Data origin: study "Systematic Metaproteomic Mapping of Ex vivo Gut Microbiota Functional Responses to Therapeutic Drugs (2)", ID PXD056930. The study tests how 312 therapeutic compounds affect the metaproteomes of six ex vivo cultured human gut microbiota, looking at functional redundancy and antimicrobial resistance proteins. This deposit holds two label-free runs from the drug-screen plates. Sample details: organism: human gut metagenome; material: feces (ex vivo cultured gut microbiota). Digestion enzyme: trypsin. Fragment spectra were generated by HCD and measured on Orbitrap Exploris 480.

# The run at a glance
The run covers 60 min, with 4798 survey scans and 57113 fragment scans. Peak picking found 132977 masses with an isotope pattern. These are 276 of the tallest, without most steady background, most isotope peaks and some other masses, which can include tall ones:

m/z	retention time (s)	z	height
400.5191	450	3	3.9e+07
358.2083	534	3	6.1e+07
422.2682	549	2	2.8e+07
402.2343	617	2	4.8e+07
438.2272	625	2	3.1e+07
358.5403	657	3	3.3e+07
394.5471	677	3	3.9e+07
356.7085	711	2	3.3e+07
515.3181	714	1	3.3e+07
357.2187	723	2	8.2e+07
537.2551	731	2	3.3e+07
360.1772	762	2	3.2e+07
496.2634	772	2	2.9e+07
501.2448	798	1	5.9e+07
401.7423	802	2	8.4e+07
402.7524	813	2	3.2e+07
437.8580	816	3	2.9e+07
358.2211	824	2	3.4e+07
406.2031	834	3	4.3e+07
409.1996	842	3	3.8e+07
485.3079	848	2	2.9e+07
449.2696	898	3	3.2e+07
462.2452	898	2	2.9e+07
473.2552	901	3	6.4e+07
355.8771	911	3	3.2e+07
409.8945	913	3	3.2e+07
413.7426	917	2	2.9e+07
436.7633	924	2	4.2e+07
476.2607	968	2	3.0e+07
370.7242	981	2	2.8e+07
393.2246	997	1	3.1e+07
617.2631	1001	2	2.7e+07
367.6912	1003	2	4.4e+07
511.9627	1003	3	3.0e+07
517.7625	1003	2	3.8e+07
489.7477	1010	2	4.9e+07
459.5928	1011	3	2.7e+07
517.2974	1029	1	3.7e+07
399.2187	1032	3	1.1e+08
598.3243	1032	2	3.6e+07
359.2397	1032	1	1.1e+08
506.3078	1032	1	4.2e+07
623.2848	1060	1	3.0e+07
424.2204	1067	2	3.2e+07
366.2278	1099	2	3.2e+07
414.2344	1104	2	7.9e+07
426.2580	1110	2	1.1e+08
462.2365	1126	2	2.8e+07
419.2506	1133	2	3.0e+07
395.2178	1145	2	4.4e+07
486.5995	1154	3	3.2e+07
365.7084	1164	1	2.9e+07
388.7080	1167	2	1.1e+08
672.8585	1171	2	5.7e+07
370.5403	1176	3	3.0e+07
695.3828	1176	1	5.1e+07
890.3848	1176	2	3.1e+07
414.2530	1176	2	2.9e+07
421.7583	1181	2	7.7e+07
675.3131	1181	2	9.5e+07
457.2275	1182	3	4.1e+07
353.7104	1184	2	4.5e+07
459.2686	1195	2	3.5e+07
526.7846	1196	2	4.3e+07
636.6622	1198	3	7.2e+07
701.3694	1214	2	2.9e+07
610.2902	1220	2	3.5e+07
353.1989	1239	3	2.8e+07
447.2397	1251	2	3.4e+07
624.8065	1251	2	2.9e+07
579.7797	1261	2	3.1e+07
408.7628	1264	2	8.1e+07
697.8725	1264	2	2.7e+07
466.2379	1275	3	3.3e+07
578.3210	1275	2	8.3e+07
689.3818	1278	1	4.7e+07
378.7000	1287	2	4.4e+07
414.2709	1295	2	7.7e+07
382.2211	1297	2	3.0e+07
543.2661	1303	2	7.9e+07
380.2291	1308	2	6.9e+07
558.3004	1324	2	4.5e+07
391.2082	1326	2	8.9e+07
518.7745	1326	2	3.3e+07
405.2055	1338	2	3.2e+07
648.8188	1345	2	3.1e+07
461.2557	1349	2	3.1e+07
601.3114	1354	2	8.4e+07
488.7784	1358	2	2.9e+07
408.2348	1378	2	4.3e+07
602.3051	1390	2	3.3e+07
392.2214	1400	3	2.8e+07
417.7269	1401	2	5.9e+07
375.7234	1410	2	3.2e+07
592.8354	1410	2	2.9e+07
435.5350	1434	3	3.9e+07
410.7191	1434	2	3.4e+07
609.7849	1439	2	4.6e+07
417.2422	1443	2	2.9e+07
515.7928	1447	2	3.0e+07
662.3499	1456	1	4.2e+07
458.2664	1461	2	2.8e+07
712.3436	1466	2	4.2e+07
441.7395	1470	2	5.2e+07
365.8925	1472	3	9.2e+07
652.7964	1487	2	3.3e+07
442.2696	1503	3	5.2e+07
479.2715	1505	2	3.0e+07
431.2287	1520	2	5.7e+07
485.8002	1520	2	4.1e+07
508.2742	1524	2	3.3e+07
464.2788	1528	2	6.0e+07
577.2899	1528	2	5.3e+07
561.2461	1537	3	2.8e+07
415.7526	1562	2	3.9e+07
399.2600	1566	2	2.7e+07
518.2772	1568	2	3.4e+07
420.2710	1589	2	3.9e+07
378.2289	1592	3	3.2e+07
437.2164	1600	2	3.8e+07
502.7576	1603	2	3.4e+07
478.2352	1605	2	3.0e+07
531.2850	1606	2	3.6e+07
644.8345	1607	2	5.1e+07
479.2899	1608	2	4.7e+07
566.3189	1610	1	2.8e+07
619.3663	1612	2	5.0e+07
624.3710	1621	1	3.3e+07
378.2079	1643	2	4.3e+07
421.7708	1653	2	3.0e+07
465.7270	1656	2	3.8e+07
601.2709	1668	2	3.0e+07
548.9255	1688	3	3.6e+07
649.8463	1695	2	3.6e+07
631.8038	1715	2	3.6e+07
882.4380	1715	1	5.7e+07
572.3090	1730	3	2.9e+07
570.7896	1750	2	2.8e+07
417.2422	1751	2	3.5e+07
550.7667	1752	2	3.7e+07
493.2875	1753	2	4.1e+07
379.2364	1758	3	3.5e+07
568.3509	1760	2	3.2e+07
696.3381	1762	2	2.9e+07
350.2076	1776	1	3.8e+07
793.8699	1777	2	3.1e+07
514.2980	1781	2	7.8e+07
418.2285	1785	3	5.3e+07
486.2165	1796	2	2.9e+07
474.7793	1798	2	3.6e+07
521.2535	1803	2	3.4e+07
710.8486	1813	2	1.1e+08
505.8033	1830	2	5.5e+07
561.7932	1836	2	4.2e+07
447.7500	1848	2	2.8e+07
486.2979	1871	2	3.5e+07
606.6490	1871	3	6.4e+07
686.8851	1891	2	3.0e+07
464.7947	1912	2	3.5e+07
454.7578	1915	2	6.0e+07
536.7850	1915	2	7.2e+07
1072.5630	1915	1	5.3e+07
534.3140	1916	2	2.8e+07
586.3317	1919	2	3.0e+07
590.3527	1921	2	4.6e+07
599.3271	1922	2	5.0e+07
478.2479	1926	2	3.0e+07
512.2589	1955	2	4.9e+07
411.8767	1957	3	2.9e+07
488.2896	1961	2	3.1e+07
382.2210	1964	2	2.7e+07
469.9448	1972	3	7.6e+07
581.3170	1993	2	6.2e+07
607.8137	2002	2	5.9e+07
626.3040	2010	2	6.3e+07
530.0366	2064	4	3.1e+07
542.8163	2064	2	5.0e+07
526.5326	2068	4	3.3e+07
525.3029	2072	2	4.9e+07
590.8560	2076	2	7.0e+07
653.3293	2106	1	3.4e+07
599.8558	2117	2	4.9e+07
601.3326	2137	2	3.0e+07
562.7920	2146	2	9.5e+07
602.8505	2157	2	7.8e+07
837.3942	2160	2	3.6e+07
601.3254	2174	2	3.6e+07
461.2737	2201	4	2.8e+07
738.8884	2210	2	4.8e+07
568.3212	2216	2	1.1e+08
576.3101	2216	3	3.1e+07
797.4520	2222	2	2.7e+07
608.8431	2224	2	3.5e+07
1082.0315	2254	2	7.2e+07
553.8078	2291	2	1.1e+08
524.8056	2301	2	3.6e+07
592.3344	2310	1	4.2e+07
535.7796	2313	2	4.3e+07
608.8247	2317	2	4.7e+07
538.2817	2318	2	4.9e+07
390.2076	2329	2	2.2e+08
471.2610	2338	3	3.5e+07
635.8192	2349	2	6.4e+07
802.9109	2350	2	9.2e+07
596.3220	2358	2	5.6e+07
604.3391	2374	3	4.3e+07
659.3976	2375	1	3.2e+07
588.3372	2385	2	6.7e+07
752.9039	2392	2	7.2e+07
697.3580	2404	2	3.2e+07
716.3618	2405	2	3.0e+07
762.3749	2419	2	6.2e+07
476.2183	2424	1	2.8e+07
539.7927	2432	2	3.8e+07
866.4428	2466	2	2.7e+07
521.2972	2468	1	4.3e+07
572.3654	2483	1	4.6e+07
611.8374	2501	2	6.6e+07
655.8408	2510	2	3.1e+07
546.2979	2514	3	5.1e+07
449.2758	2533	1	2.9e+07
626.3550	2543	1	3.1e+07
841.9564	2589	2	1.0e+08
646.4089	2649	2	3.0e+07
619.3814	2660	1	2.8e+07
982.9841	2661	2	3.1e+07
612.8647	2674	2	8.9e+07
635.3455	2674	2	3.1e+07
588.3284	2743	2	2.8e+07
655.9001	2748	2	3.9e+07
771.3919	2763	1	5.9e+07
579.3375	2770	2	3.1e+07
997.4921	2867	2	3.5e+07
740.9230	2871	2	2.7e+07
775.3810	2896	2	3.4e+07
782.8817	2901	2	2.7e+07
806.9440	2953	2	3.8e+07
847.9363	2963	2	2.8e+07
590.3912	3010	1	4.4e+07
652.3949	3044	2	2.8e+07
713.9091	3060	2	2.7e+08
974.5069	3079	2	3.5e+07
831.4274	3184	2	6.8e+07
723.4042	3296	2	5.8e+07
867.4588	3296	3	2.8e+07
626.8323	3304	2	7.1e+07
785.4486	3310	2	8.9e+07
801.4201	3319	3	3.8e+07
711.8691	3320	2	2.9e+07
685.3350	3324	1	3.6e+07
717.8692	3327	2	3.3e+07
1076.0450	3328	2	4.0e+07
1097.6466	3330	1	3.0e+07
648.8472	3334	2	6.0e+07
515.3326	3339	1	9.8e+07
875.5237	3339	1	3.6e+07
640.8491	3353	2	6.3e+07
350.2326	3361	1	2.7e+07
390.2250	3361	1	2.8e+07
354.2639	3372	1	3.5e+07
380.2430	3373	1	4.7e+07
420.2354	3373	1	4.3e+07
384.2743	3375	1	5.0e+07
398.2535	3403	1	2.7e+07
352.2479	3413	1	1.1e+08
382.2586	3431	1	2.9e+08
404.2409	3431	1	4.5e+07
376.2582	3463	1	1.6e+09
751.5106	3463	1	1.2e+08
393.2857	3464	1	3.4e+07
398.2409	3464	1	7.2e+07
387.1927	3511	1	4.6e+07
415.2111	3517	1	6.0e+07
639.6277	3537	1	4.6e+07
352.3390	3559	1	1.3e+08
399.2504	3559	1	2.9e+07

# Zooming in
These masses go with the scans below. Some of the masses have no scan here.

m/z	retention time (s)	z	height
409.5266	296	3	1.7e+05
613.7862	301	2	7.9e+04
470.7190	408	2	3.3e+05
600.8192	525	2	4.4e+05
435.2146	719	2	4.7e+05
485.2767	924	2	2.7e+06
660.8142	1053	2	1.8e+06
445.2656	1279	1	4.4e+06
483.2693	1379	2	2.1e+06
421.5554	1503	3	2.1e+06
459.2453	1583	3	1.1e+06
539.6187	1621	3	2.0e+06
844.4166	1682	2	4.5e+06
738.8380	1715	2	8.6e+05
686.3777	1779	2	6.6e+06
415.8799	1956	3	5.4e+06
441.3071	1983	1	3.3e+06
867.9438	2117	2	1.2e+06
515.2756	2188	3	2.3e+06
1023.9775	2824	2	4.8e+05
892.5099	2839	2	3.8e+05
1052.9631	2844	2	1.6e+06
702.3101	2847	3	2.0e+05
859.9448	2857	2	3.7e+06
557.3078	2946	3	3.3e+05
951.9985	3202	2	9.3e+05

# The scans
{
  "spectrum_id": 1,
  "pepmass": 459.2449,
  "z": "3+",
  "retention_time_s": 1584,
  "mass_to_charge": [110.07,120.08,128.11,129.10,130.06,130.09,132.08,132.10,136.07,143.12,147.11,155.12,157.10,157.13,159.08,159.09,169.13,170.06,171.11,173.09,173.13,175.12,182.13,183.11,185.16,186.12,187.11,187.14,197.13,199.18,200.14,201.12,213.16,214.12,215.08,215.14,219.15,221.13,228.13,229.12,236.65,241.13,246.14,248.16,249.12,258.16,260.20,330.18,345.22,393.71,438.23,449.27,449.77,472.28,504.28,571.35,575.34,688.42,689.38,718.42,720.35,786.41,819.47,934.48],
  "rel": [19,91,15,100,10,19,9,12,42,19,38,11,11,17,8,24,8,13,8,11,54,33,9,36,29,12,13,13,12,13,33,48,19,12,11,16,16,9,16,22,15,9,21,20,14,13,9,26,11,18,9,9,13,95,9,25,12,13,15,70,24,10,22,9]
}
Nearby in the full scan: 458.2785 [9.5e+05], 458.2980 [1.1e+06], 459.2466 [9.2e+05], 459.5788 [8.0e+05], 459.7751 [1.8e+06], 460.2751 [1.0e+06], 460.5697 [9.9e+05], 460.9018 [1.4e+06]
Best hit: WVGVTLSEDNKK 65%
Interpreted peaks: 147.11 is y1+, 504.28 is y4+, 720.35 is y6+, 934.48 is y8+, 129.10 is y1-H2O+, 130.09 is y1-NH3+, 258.16 is a2+, 159.09 is immonium W

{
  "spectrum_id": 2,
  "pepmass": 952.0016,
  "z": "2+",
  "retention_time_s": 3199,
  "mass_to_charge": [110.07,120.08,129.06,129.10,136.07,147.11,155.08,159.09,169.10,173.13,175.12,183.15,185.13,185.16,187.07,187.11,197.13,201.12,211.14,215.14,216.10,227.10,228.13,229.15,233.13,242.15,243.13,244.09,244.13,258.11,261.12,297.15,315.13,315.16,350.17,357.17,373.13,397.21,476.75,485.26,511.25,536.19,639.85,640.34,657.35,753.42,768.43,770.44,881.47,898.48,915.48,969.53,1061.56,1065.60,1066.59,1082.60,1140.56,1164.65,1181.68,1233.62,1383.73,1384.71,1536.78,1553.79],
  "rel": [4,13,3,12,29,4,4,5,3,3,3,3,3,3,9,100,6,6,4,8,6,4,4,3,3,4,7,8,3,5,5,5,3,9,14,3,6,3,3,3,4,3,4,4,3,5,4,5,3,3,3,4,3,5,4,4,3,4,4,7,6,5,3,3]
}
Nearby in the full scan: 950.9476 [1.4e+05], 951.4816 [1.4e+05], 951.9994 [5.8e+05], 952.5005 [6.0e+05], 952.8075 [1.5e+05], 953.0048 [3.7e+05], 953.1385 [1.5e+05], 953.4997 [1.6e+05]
Best hit: QSVVDKIQALVDAGEYPA 90%
Interpreted peaks: 187.11 is y2+, 350.17 is y3+, 216.10 is b2+, 315.16 is b3+, 657.35 is b6+, 770.44 is b7+, 898.48 is b8+, 969.53 is b9+, 485.26 is b9++, 1082.60 is b10+, 1181.68 is b11+, 1553.79 is b15+, 169.10 is y2-H2O+, 297.15 is b3-H2O+, 397.21 is b4-NH3+, 511.25 is b5-H2O+, 753.42 is b7-NH3+, 881.47 is b8-NH3+, 476.75 is b9-NH3++, 1065.60 is b10-NH3+, 1164.65 is b11-NH3+, 639.85 is b12-H2O++, 640.34 is b12-NH3++, 1536.78 is b15-NH3+, 129.06 is internal AG, 185.13 is internal AL, 187.07 is internal DA, 233.13 is internal YP-CO, 242.15 is internal IQ, 244.09 is internal DAG, 244.13 is internal DK, 258.11 is internal AGE, 261.12 is internal YP, 136.07 is immonium Y

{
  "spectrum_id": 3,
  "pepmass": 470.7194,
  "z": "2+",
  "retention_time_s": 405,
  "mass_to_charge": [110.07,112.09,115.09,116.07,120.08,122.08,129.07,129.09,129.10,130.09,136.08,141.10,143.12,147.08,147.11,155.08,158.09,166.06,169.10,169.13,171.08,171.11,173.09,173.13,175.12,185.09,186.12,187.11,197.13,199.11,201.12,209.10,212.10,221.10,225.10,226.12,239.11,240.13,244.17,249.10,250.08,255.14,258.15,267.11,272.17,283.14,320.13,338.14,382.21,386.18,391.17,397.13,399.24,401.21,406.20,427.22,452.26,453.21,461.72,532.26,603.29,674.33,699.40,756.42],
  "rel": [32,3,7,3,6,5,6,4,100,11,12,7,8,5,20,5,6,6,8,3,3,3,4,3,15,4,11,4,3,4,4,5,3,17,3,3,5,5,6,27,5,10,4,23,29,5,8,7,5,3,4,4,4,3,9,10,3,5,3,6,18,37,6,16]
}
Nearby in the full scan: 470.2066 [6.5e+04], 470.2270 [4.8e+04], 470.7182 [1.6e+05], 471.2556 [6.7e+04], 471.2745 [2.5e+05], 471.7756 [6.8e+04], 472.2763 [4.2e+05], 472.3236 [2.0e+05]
Best hit: EHAAMEPR 99%
Interpreted peaks: 175.12 is y1+, 272.17 is y2+, 401.21 is y3+, 532.26 is y4+, 603.29 is y5+, 674.33 is y6+, 406.20 is y7++, 267.11 is b2+, 338.14 is b3+, 158.09 is y1-NH3+, 255.14 is y2-NH3+, 249.10 is b2-H2O+, 320.13 is b3-H2O+, 391.17 is b4-H2O+, 239.11 is a2+, 110.07 is immonium H, 112.09 is immonium R-NH3

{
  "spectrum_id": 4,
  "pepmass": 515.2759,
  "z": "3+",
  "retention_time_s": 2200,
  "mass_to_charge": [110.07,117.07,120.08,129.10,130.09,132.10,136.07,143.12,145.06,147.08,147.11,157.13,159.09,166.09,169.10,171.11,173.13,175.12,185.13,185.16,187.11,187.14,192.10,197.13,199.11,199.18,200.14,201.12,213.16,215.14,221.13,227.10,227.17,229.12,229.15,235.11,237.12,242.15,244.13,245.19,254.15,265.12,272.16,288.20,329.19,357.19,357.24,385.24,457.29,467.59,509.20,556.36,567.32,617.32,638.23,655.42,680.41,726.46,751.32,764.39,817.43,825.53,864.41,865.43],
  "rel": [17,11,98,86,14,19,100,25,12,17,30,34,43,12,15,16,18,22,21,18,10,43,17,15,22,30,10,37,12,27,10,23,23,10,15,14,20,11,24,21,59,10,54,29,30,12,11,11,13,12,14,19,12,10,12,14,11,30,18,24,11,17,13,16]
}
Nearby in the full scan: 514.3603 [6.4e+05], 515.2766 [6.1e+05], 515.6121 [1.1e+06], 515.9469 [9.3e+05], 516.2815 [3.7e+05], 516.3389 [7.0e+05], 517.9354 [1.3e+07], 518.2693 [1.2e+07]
Best hit: NKNPLIILESC[Carbamidomethyl]DK 90%
Interpreted peaks: 147.11 is y1+, 509.20 is y4+, 638.23 is y5+, 751.32 is y6+, 864.41 is y7+, 357.19 is b3+, 567.32 is b5+, 680.41 is b6+, 129.10 is y1-H2O+, 130.09 is y1-NH3+, 244.13 is y2-H2O+, 329.19 is a3+

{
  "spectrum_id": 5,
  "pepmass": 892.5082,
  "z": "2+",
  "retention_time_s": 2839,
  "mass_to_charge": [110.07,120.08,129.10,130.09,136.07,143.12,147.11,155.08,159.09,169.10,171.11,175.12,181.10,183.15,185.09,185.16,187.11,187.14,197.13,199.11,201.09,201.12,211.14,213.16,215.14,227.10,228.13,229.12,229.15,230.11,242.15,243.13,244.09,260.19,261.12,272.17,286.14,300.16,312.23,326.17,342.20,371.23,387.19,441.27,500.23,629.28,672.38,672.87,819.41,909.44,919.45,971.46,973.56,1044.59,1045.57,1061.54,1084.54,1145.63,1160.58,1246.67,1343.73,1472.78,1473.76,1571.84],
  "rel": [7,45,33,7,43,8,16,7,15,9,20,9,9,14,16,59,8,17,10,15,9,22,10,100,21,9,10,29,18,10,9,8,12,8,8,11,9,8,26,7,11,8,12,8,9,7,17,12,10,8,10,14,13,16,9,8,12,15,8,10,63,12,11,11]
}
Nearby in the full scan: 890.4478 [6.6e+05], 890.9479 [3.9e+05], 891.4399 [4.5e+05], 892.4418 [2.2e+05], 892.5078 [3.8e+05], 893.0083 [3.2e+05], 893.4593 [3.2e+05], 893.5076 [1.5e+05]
Best hit: VIVEPTTAEETLQILK 99%
Interpreted peaks: 147.11 is y1+, 260.19 is y2+, 973.56 is y8+, 1044.59 is y9+, 1145.63 is y10+, 1246.67 is y11+, 1343.73 is y12+, 672.38 is y12++, 1472.78 is y13+, 1571.84 is y14+, 213.16 is b2+, 312.23 is b3+, 441.27 is b4+, 129.10 is y1-H2O+, 130.09 is y1-NH3+, 185.16 is a2+, 300.16 is internal PTT, 326.17 is internal VEP, 342.20 is internal IVE, 500.23 is internal PTTAE

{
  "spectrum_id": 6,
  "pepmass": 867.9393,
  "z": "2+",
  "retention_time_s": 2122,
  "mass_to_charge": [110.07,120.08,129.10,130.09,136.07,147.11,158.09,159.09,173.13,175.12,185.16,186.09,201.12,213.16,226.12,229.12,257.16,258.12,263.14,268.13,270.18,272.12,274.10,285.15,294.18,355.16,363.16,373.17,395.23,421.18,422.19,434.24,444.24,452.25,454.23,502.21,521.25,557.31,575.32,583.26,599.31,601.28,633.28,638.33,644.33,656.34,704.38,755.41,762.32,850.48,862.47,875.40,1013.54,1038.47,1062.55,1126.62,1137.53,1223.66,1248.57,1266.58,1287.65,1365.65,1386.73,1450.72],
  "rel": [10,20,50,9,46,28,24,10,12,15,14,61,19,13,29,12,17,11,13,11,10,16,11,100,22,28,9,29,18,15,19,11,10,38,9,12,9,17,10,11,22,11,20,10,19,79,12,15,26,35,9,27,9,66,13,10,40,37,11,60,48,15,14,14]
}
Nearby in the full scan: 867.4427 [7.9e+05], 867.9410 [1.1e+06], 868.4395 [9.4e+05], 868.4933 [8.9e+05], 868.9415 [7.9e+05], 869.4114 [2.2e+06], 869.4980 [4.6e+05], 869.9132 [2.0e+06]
Best hit: NAVYPQAELM[Oxidation]ENVLK 90%
Interpreted peaks: 147.11 is y1+, 862.47 is y7+, 1062.55 is y9+, 1287.65 is y11+, 644.33 is y11++, 1450.72 is y12+, 186.09 is b2+, 285.15 is b3+, 129.10 is y1-H2O+, 130.09 is y1-NH3+, 1223.66 is y11-CH4SO+, 268.13 is b3-NH3+, 158.09 is a2+, 257.16 is a3+, 136.07 is immonium Y

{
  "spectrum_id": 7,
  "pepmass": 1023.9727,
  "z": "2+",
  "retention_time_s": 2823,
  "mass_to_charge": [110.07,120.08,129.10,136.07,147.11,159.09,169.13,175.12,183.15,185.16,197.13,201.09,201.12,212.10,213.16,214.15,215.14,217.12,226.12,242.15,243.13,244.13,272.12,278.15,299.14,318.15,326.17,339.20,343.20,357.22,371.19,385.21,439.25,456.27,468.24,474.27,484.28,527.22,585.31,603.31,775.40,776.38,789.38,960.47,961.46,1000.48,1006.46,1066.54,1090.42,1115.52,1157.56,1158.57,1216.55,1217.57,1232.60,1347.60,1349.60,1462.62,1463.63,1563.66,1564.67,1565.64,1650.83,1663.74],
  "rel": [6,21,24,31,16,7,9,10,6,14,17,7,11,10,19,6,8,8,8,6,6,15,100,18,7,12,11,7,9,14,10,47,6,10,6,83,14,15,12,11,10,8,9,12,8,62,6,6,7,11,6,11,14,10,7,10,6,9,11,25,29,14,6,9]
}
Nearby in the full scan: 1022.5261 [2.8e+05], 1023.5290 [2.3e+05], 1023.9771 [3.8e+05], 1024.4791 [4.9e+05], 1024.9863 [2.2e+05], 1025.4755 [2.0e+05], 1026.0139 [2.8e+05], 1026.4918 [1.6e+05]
Best hit: GDVLVTDMTDPNWEPVMK 99%
Interpreted peaks: 147.11 is y1+, 278.15 is y2+, 474.27 is y4+, 603.31 is y5+, 789.38 is y6+, 1000.48 is y8+, 1115.52 is y9+, 1216.55 is y10+, 1347.60 is y11+, 1462.62 is y12+, 1563.66 is y13+, 272.12 is b3+, 385.21 is b4+, 484.28 is b5+, 129.10 is y1-H2O+, 585.31 is y5-H2O+, 244.13 is a3+, 169.13 is internal PV-CO, 185.16 is internal VL-CO, 197.13 is internal PV, 201.12 is internal VT, 212.10 is internal PN, 213.16 is internal VL, 326.17 is internal EPV, 159.09 is immonium W, 1463.63 is y12+ 13C, 1564.67 is y13+ 13C

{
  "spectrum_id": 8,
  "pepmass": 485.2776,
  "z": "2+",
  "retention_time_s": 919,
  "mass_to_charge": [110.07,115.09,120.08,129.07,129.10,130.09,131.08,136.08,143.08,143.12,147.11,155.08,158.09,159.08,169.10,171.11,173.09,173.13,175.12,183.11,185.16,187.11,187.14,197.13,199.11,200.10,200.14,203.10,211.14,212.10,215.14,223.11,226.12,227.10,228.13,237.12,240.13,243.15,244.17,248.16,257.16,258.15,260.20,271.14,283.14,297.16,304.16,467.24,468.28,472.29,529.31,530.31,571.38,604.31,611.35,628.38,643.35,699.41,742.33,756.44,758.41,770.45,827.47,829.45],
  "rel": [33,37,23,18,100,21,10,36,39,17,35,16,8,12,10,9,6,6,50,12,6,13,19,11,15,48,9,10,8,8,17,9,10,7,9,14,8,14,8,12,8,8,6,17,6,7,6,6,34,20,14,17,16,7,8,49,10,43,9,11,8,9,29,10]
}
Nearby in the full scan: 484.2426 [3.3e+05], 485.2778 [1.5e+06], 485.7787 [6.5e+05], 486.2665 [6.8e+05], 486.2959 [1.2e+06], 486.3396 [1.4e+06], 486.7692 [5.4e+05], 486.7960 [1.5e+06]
Best hit: AAGAAGVIRPS 99%
Interpreted peaks: 203.10 is y2+, 472.29 is y4+, 628.38 is y6+, 699.41 is y7+, 770.45 is y8+, 827.47 is y9+, 143.08 is b2+, 200.10 is b3+, 271.14 is b4+, 611.35 is b8+, 115.09 is a2+, 243.15 is a4+, 228.13 is internal AGV

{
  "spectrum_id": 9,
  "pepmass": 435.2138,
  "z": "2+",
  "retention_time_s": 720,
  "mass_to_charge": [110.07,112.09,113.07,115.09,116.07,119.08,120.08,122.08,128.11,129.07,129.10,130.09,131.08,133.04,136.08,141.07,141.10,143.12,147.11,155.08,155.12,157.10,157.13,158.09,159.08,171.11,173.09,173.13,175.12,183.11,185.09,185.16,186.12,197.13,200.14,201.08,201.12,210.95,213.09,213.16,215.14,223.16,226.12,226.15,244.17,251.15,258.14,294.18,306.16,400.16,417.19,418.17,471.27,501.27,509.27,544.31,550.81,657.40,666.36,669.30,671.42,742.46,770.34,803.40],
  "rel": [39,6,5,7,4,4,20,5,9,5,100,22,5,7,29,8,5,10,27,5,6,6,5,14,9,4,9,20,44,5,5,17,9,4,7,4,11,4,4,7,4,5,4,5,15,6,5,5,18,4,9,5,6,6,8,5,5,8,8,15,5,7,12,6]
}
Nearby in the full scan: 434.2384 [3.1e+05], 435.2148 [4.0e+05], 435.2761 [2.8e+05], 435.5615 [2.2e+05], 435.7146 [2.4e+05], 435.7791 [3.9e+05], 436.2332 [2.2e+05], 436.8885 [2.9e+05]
Best hit: VTC[Carbamidomethyl]GSAFK 99%
Interpreted peaks: 147.11 is y1+, 294.18 is y2+, 509.27 is y5+, 669.30 is y6+, 770.34 is y7+, 201.12 is b2+, 418.17 is b4+, 129.10 is y1-H2O+, 130.09 is y1-NH3+, 183.11 is b2-H2O+, 400.16 is b4-H2O+, 173.13 is a2+, 120.08 is immonium F, 133.04 is immonium C(cam)

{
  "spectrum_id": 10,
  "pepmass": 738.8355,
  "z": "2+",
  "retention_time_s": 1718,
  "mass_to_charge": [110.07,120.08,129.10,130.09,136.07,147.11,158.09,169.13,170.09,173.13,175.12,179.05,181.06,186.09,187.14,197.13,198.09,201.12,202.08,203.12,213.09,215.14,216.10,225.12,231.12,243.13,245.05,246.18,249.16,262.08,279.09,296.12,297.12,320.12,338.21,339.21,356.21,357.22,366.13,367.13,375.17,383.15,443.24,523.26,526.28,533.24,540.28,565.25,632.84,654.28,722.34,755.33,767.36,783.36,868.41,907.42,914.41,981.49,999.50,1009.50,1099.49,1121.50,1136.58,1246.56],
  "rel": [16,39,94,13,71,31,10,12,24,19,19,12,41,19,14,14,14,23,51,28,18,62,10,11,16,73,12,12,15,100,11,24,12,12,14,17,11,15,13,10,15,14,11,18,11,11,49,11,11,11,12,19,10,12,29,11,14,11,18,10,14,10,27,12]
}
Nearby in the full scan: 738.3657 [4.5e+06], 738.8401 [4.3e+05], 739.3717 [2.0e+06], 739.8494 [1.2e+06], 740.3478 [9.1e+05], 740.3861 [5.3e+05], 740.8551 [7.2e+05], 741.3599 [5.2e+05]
Best hit: MVFGQMNEPPGNR 99%
Interpreted peaks: 175.12 is y1+, 443.24 is y4+, 540.28 is y5+, 783.36 is y7+, 914.41 is y8+, 1099.49 is y10+, 1246.56 is y11+, 231.12 is b2+, 158.09 is y1-NH3+, 523.26 is y5-NH3+, 203.12 is a2+, 120.08 is immonium F

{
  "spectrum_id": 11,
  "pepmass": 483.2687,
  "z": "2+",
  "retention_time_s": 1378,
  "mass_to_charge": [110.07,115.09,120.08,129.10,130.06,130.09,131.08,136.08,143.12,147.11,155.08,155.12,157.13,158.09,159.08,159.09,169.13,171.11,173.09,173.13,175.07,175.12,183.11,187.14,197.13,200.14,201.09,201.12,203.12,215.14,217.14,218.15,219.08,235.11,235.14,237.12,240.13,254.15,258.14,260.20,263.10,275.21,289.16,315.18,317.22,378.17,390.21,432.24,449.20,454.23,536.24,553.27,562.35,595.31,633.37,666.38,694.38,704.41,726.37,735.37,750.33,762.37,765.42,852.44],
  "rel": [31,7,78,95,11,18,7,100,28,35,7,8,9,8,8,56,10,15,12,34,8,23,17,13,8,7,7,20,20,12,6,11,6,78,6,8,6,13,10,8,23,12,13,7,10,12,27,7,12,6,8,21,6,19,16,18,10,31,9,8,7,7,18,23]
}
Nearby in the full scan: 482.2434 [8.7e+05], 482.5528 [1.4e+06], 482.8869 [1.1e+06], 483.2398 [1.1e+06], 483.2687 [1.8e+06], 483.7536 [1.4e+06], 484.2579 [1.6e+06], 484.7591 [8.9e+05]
Best hit: LSAVYDVAK 99%
Interpreted peaks: 147.11 is y1+, 218.15 is y2+, 317.22 is y3+, 432.24 is y4+, 595.31 is y5+, 694.38 is y6+, 765.42 is y7+, 852.44 is y8+, 201.12 is b2+, 129.10 is y1-H2O+, 130.09 is y1-NH3+, 200.14 is y2-H2O+, 183.11 is b2-H2O+, 254.15 is b3-H2O+, 173.13 is a2+, 240.13 is internal SAV-H2O, 258.14 is internal SAV, 378.17 is internal VYD, 449.20 is internal AVYD, 136.08 is immonium Y

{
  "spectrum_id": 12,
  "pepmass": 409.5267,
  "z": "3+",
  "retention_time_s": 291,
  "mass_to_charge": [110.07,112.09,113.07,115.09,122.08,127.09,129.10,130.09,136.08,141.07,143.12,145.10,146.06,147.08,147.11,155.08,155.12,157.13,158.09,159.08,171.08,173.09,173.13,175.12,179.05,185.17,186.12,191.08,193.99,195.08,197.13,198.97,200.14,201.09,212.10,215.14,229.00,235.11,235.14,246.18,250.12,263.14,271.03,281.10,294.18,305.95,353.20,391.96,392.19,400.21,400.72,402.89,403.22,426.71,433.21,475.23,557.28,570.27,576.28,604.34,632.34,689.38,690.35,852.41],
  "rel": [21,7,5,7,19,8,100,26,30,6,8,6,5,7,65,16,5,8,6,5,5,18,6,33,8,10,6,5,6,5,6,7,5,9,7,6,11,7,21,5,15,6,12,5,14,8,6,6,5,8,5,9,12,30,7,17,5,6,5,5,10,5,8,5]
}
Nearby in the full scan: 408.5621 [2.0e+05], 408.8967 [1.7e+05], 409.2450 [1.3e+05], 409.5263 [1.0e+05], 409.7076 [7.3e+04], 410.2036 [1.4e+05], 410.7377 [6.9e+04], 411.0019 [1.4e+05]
Best hit: NYPPGQHGNSR 98%
Interpreted peaks: 175.12 is y1+, 433.21 is y4+, 570.27 is y5+, 852.41 is y8+, 426.71 is y8++, 475.23 is y9++, 158.09 is y1-NH3+, 250.12 is a2+, 110.07 is immonium H, 112.09 is immonium R-NH3, 136.08 is immonium Y

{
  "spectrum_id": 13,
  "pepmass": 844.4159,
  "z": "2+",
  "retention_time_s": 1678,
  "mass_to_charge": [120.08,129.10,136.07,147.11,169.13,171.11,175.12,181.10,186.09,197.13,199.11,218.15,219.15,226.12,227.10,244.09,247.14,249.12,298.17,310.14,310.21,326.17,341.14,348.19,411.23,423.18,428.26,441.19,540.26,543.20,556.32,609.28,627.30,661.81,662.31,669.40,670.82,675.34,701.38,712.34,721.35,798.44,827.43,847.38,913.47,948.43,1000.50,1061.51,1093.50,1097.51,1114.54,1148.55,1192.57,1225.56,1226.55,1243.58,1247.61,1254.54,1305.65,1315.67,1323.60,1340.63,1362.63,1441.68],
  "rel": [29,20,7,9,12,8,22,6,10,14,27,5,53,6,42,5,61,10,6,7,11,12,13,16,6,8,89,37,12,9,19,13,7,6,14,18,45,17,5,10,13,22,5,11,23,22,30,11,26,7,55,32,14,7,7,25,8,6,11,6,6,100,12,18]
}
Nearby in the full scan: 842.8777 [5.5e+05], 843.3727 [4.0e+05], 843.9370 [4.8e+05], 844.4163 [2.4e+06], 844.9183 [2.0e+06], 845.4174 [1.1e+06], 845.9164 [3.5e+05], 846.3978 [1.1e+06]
Best hit: VFTPENSDELQPGVR 99%
Interpreted peaks: 175.12 is y1+, 428.26 is y4+, 556.32 is y5+, 669.40 is y6+, 798.44 is y7+, 913.47 is y8+, 1000.50 is y9+, 1114.54 is y10+, 1243.58 is y11+, 1340.63 is y12+, 670.82 is y12++, 1441.68 is y13+, 721.35 is y13++, 247.14 is b2+, 348.19 is b3+, 411.23 is y4-NH3+, 1097.51 is y10-NH3+, 1226.55 is y11-NH3+, 1323.60 is y12-NH3+, 661.81 is y12-H2O++, 662.31 is y12-NH3++, 712.34 is y13-H2O++, 219.15 is a2+, 171.11 is internal TP-CO, 181.10 is internal TP-H2O, 199.11 is internal TP, 226.12 is internal QP, 227.10 is internal PE, 244.09 is internal EN, 249.12 is internal FT, 341.14 is internal PEN, 543.20 is internal PENSD, 120.08 is immonium F

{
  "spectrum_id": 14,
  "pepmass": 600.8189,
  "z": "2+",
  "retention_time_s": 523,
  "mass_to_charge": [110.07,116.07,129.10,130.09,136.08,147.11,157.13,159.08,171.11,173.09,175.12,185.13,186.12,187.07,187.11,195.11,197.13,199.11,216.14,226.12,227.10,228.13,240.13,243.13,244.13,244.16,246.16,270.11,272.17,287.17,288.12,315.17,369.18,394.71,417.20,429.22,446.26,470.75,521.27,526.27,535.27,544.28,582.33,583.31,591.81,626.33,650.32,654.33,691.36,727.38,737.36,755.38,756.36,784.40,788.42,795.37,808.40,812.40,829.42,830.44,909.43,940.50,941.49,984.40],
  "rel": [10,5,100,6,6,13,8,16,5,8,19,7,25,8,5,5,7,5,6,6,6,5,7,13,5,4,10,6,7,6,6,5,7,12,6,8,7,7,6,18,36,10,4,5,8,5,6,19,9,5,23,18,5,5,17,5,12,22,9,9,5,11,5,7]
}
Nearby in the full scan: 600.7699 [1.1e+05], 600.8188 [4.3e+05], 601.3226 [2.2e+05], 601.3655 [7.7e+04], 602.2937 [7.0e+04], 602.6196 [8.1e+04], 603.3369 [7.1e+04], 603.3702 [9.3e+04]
Best hit: ALNNPPNHPAR 60%
Interpreted peaks: 175.12 is y1+, 246.16 is y2+, 691.36 is y6+, 788.42 is y7+, 394.71 is y7++, 185.13 is b2+, 157.13 is a2+, 591.81 is p-H2O++, 110.07 is immonium H

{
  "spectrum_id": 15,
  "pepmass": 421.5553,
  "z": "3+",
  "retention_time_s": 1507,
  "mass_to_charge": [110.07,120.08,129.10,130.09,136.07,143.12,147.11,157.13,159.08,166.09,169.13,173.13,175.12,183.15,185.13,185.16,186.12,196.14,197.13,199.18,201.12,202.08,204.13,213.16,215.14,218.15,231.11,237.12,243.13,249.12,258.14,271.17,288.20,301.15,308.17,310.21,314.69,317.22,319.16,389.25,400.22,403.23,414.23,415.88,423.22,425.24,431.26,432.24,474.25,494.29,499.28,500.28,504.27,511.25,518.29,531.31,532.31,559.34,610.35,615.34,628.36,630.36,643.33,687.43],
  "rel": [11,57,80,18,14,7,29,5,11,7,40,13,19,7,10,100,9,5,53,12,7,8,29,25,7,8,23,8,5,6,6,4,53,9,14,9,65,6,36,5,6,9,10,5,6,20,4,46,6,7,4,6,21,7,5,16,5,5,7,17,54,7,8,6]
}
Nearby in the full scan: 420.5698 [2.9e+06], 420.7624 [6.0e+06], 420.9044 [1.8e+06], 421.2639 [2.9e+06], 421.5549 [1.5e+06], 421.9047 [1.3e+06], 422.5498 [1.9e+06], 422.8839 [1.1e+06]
Best hit: QLADKFHFEK 90%
Interpreted peaks: 147.11 is y1+, 423.22 is y3+, 511.25 is y8++, 129.10 is y1-H2O+, 130.09 is y1-NH3+, 258.14 is y2-H2O+, 415.88 is p-NH3+++, 110.07 is immonium H, 120.08 is immonium F

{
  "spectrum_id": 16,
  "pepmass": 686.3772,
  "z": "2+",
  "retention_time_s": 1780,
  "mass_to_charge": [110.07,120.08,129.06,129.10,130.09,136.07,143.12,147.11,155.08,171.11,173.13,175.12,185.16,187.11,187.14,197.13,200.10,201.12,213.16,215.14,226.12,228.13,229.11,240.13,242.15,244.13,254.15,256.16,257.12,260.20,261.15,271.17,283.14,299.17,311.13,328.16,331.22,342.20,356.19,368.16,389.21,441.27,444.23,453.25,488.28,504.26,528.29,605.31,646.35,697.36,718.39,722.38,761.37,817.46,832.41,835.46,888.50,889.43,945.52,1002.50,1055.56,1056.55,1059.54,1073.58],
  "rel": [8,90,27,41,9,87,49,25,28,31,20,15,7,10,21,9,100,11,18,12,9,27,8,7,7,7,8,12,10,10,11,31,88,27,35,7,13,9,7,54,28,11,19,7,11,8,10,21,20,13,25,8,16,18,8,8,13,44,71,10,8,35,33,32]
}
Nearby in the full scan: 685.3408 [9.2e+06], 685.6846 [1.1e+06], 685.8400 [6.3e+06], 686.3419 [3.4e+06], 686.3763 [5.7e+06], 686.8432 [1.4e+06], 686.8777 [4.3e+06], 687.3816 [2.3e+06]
Best hit: GAAVQGAVLTDEIK 99%
Interpreted peaks: 147.11 is y1+, 260.20 is y2+, 504.26 is y4+, 605.31 is y5+, 718.39 is y6+, 817.46 is y7+, 888.50 is y8+, 945.52 is y9+, 1073.58 is y10+, 129.06 is b2+, 200.10 is b3+, 299.17 is b4+, 129.10 is y1-H2O+, 130.09 is y1-NH3+, 1055.56 is y10-H2O+, 1056.55 is y10-NH3+, 528.29 is y10-H2O++, 271.17 is a4+, 228.13 is internal GAV, 242.15 is internal AAV, 257.12 is internal QGA, 356.19 is internal AVQG

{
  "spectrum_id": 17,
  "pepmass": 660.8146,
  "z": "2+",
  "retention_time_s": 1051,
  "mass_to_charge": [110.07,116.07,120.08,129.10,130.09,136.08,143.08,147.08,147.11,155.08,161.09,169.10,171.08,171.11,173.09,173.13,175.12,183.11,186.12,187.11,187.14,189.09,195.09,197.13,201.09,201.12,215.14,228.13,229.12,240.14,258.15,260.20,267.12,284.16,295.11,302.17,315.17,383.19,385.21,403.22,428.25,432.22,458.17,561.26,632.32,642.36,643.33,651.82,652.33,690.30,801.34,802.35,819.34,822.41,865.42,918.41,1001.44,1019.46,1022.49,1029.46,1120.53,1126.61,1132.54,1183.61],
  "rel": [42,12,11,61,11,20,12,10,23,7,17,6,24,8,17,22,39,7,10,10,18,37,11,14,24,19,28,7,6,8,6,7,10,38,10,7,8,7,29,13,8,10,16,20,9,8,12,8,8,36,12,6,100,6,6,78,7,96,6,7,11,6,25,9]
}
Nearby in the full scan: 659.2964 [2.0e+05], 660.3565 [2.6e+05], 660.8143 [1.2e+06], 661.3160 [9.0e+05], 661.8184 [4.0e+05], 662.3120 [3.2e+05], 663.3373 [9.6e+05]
Best hit: STLTVEEEQER 99%
Interpreted peaks: 175.12 is y1+, 432.22 is y3+, 561.26 is y4+, 690.30 is y5+, 819.34 is y6+, 918.41 is y7+, 1019.46 is y8+, 1132.54 is y9+, 189.09 is b2+, 302.17 is b3+, 403.22 is b4+, 801.34 is y6-H2O+, 171.08 is b2-H2O+, 284.16 is b3-H2O+, 385.21 is b4-H2O+, 161.09 is a2+, 173.13 is internal TV-CO, 183.11 is internal TV-H2O, 187.14 is internal TL-CO, 197.13 is internal TL-H2O, 201.12 is internal TV, 215.14 is internal TL, 229.12 is internal VE

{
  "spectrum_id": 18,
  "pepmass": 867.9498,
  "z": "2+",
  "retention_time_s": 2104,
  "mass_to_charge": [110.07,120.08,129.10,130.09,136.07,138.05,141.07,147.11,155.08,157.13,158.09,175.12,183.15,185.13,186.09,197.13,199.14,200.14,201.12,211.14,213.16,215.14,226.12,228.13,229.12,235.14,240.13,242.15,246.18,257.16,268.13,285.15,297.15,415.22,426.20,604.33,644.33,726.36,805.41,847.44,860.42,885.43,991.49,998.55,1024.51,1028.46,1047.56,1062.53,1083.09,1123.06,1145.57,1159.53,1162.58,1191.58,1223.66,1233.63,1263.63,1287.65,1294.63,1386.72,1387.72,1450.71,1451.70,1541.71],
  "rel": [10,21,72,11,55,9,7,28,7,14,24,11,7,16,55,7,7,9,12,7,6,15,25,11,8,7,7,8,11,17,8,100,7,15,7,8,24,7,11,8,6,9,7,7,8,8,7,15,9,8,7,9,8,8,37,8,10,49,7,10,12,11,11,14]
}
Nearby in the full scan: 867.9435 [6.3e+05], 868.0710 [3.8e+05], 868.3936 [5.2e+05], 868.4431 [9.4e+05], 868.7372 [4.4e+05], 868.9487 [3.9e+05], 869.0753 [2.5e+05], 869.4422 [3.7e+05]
The same precursor as scan 6 and at about the same time. The peaks in common include that scan's b2+, b3+, y1+, y9+, y11+, y11++ and y12+.
Best hit: NAVYPQAELM[Oxidation]ENVLK 60%
Interpreted peaks: 147.11 is y1+, 991.49 is y8+, 1062.53 is y9+, 1287.65 is y11+, 644.33 is y11++, 1450.71 is y12+, 186.09 is b2+, 285.15 is b3+, 129.10 is y1-H2O+, 130.09 is y1-NH3+, 1223.66 is y11-CH4SO+, 268.13 is b3-NH3+, 726.36 is b7-H2O+, 158.09 is a2+, 257.16 is a3+, 213.16 is internal VL, 226.12 is internal PQ, 297.15 is internal PQA, 426.20 is internal PQAE, 136.07 is immonium Y, 1451.70 is y12+ 13C

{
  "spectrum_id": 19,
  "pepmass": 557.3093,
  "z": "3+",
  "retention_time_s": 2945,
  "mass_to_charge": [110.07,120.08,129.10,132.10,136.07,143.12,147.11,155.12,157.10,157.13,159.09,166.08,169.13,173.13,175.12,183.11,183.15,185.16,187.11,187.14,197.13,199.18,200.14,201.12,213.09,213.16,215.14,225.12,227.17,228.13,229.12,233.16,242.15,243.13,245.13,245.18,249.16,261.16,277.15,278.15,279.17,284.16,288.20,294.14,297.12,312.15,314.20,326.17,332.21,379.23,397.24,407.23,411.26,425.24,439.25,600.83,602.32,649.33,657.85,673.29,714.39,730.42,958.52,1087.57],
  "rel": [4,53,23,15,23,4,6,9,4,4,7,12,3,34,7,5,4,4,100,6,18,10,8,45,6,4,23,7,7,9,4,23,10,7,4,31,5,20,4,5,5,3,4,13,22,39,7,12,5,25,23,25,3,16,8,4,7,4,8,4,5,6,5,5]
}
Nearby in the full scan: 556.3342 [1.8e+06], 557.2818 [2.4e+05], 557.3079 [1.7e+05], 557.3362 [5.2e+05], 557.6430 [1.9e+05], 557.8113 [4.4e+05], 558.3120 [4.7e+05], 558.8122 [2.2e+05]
Best hit: ELINLEDLKQDLAR 90%
Interpreted peaks: 175.12 is y1+, 602.32 is y5+, 730.42 is y6+, 958.52 is y8+, 1087.57 is y9+, 600.83 is y10++, 657.85 is y11++, 714.39 is y12++, 243.13 is b2+, 649.33 is y11-NH3++, 225.12 is b2-H2O+, 215.14 is a2+

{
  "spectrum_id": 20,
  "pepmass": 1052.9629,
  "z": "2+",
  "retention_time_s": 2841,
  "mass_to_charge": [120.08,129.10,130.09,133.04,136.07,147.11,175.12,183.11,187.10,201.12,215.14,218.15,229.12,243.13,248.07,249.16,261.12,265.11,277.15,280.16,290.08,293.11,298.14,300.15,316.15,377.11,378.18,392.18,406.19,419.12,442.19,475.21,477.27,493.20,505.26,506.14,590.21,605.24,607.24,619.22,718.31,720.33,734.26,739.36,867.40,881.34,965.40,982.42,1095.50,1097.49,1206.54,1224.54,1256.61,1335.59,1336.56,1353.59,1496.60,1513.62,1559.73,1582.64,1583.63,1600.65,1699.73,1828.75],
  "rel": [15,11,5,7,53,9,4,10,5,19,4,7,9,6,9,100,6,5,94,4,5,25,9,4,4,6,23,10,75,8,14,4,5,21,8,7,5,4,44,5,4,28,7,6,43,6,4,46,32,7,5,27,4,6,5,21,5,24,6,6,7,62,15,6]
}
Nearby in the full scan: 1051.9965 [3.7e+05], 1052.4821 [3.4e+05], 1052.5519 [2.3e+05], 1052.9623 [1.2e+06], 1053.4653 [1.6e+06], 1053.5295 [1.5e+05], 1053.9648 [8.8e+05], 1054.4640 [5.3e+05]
Best hit: LYEVSC[Carbamidomethyl]EELDFLNDC[Carbamidomethyl]AK 99%
Interpreted peaks: 147.11 is y1+, 218.15 is y2+, 378.18 is y3+, 493.20 is y4+, 607.24 is y5+, 720.33 is y6+, 867.40 is y7+, 982.42 is y8+, 1095.50 is y9+, 1224.54 is y10+, 1353.59 is y11+, 1513.62 is y12+, 1600.65 is y13+, 1699.73 is y14+, 1828.75 is y15+, 277.15 is b2+, 406.19 is b3+, 505.26 is b4+, 129.10 is y1-H2O+, 130.09 is y1-NH3+, 201.12 is y2-NH3+, 965.40 is y8-NH3+, 1206.54 is y10-H2O+, 1336.56 is y11-NH3+, 1496.60 is y12-NH3+, 1582.64 is y13-H2O+, 1583.63 is y13-NH3+, 249.16 is a2+, 477.27 is a4+, 187.10 is internal VS, 215.14 is internal EL-CO, 229.12 is internal EV, 243.13 is internal EL, 248.07 is internal SC[Carbamidomethyl], 265.11 is internal YE-CO, 290.08 is internal C[Carbamidomethyl]E, 293.11 is internal YE, 298.14 is internal EVS-H2O, 316.15 is internal EVS, 377.11 is internal SC[Carbamidomethyl]E, 392.18 is internal YEV, 419.12 is internal C[Carbamidomethyl]EE, 120.08 is immonium F, 133.04 is immonium C(cam), 136.07 is immonium Y

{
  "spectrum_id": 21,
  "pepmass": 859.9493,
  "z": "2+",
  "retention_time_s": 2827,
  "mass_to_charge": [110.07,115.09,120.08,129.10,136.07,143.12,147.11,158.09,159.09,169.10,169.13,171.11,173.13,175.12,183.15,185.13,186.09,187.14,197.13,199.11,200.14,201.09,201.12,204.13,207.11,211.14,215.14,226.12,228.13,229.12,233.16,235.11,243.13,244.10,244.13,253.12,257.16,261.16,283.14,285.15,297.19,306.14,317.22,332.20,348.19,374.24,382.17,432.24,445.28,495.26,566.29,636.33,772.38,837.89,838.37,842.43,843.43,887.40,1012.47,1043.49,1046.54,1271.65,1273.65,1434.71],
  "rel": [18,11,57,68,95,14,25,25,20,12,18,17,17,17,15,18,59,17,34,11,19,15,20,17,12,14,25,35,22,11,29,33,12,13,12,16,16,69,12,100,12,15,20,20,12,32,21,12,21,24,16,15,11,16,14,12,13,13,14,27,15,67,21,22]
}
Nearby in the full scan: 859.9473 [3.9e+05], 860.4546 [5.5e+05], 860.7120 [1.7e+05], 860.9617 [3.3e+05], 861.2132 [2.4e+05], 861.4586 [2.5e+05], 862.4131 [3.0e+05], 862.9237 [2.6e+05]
Compared with scan 6, the neutral mass is about 15.98 Da lighter. Recurring here: scan 6's b2+, b3+ and y1+. Moved by the same mass, divided by the ion's charge: scan 6's y11+ to 1271.65, y11++ to 636.33, y12+ to 1434.71.
Best hit: NAVYPQAELMENVLK 55%
Interpreted peaks: 147.11 is y1+, 1046.54 is y9+, 1271.65 is y11+, 636.33 is y11++, 1434.71 is y12+, 186.09 is b2+, 285.15 is b3+, 129.10 is y1-H2O+, 158.09 is a2+, 257.16 is a3+, 136.07 is immonium Y

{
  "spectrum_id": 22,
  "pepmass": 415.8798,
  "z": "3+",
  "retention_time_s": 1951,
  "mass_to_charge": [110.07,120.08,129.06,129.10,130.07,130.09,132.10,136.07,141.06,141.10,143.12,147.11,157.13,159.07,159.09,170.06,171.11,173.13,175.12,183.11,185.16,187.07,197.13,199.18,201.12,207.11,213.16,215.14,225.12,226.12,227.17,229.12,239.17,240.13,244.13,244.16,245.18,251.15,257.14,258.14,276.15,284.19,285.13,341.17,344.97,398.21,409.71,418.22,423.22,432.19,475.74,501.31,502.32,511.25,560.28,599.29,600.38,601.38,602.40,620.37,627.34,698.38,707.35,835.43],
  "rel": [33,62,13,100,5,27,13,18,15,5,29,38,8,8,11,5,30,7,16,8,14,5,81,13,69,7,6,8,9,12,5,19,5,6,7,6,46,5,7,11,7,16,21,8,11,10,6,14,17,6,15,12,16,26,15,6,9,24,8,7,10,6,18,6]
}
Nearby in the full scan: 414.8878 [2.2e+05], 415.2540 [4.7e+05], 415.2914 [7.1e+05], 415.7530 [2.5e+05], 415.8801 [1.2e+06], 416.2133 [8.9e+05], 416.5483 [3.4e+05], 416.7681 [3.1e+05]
Relative to scan 15, this peptide measures about 17.03 Da lighter. The peaks in common include that scan's y1+, y3+ and y8++.
Best hit: [Gln->pyro-Glu]-QLADKFHFEK 99%
Interpreted peaks: 147.11 is y1+, 276.15 is y2+, 423.22 is y3+, 560.28 is y4+, 707.35 is y5+, 835.43 is y6+, 418.22 is y6++, 475.74 is y7++, 511.25 is y8++, 341.17 is y8+++, 225.12 is b2+, 129.10 is y1-H2O+, 130.09 is y1-NH3+, 258.14 is y2-H2O+, 130.07 is y2-NH3++, 409.71 is y6-NH3++, 207.11 is b2-H2O+, 197.13 is a2+, 110.07 is immonium H, 120.08 is immonium F

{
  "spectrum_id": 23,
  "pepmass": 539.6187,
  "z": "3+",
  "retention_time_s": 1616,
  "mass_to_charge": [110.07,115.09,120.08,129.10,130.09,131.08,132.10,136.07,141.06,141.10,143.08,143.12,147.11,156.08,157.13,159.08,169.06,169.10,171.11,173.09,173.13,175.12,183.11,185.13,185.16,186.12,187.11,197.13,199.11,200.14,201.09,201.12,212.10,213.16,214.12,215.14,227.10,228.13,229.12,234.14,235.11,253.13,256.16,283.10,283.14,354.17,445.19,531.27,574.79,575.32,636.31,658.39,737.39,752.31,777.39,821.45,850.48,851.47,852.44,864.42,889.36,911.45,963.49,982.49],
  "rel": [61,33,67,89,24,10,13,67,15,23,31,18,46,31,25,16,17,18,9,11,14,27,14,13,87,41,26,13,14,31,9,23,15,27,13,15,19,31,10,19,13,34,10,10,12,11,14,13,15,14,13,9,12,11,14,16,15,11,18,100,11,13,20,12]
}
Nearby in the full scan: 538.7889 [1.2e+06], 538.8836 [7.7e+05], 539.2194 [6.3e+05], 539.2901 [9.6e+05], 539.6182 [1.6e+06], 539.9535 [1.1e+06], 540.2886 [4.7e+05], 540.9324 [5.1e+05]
Best hit: AALNVSAETGHVITPH 75%
Interpreted peaks: 156.08 is y1+, 253.13 is y2+, 354.17 is y3+, 531.27 is y10++, 574.79 is y11++, 143.08 is b2+, 256.16 is b3+, 115.09 is a2+, 110.07 is immonium H

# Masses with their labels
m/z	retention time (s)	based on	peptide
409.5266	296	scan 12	NYPPGQHGNSR
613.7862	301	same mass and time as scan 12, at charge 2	NYPPGQHGNSR
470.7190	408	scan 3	EHAAMEPR
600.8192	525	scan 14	ALNNPPNHPAR (uncertain)
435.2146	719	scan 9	VTC[Carbamidomethyl]GSAFK
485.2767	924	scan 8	AAGAAGVIRPS
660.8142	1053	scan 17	STLTVEEEQER
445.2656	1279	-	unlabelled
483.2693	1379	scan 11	LSAVYDVAK
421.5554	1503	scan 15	QLADKFHFEK
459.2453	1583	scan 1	WVGVTLSEDNKK (uncertain)
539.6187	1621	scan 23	AALNVSAETGHVITPH (uncertain)
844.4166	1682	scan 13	VFTPENSDELQPGVR
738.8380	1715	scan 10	MVFGQMNEPPGNR
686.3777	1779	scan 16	GAAVQGAVLTDEIK
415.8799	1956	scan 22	[Gln->pyro-Glu]-QLADKFHFEK
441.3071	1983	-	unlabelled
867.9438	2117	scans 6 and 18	NAVYPQAELM[Oxidation]ENVLK
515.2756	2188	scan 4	NKNPLIILESC[Carbamidomethyl]DK
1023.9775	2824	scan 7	GDVLVTDMTDPNWEPVMK
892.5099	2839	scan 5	VIVEPTTAEETLQILK
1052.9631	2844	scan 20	LYEVSC[Carbamidomethyl]EELDFLNDC[Carbamidomethyl]AK
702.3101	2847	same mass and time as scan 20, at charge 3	LYEVSC[Carbamidomethyl]EELDFLNDC[Carbamidomethyl]AK
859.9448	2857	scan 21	NAVYPQAELMENVLK (uncertain)
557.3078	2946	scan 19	ELINLEDLKQDLAR
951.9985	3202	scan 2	QSVVDKIQALVDAGEYPA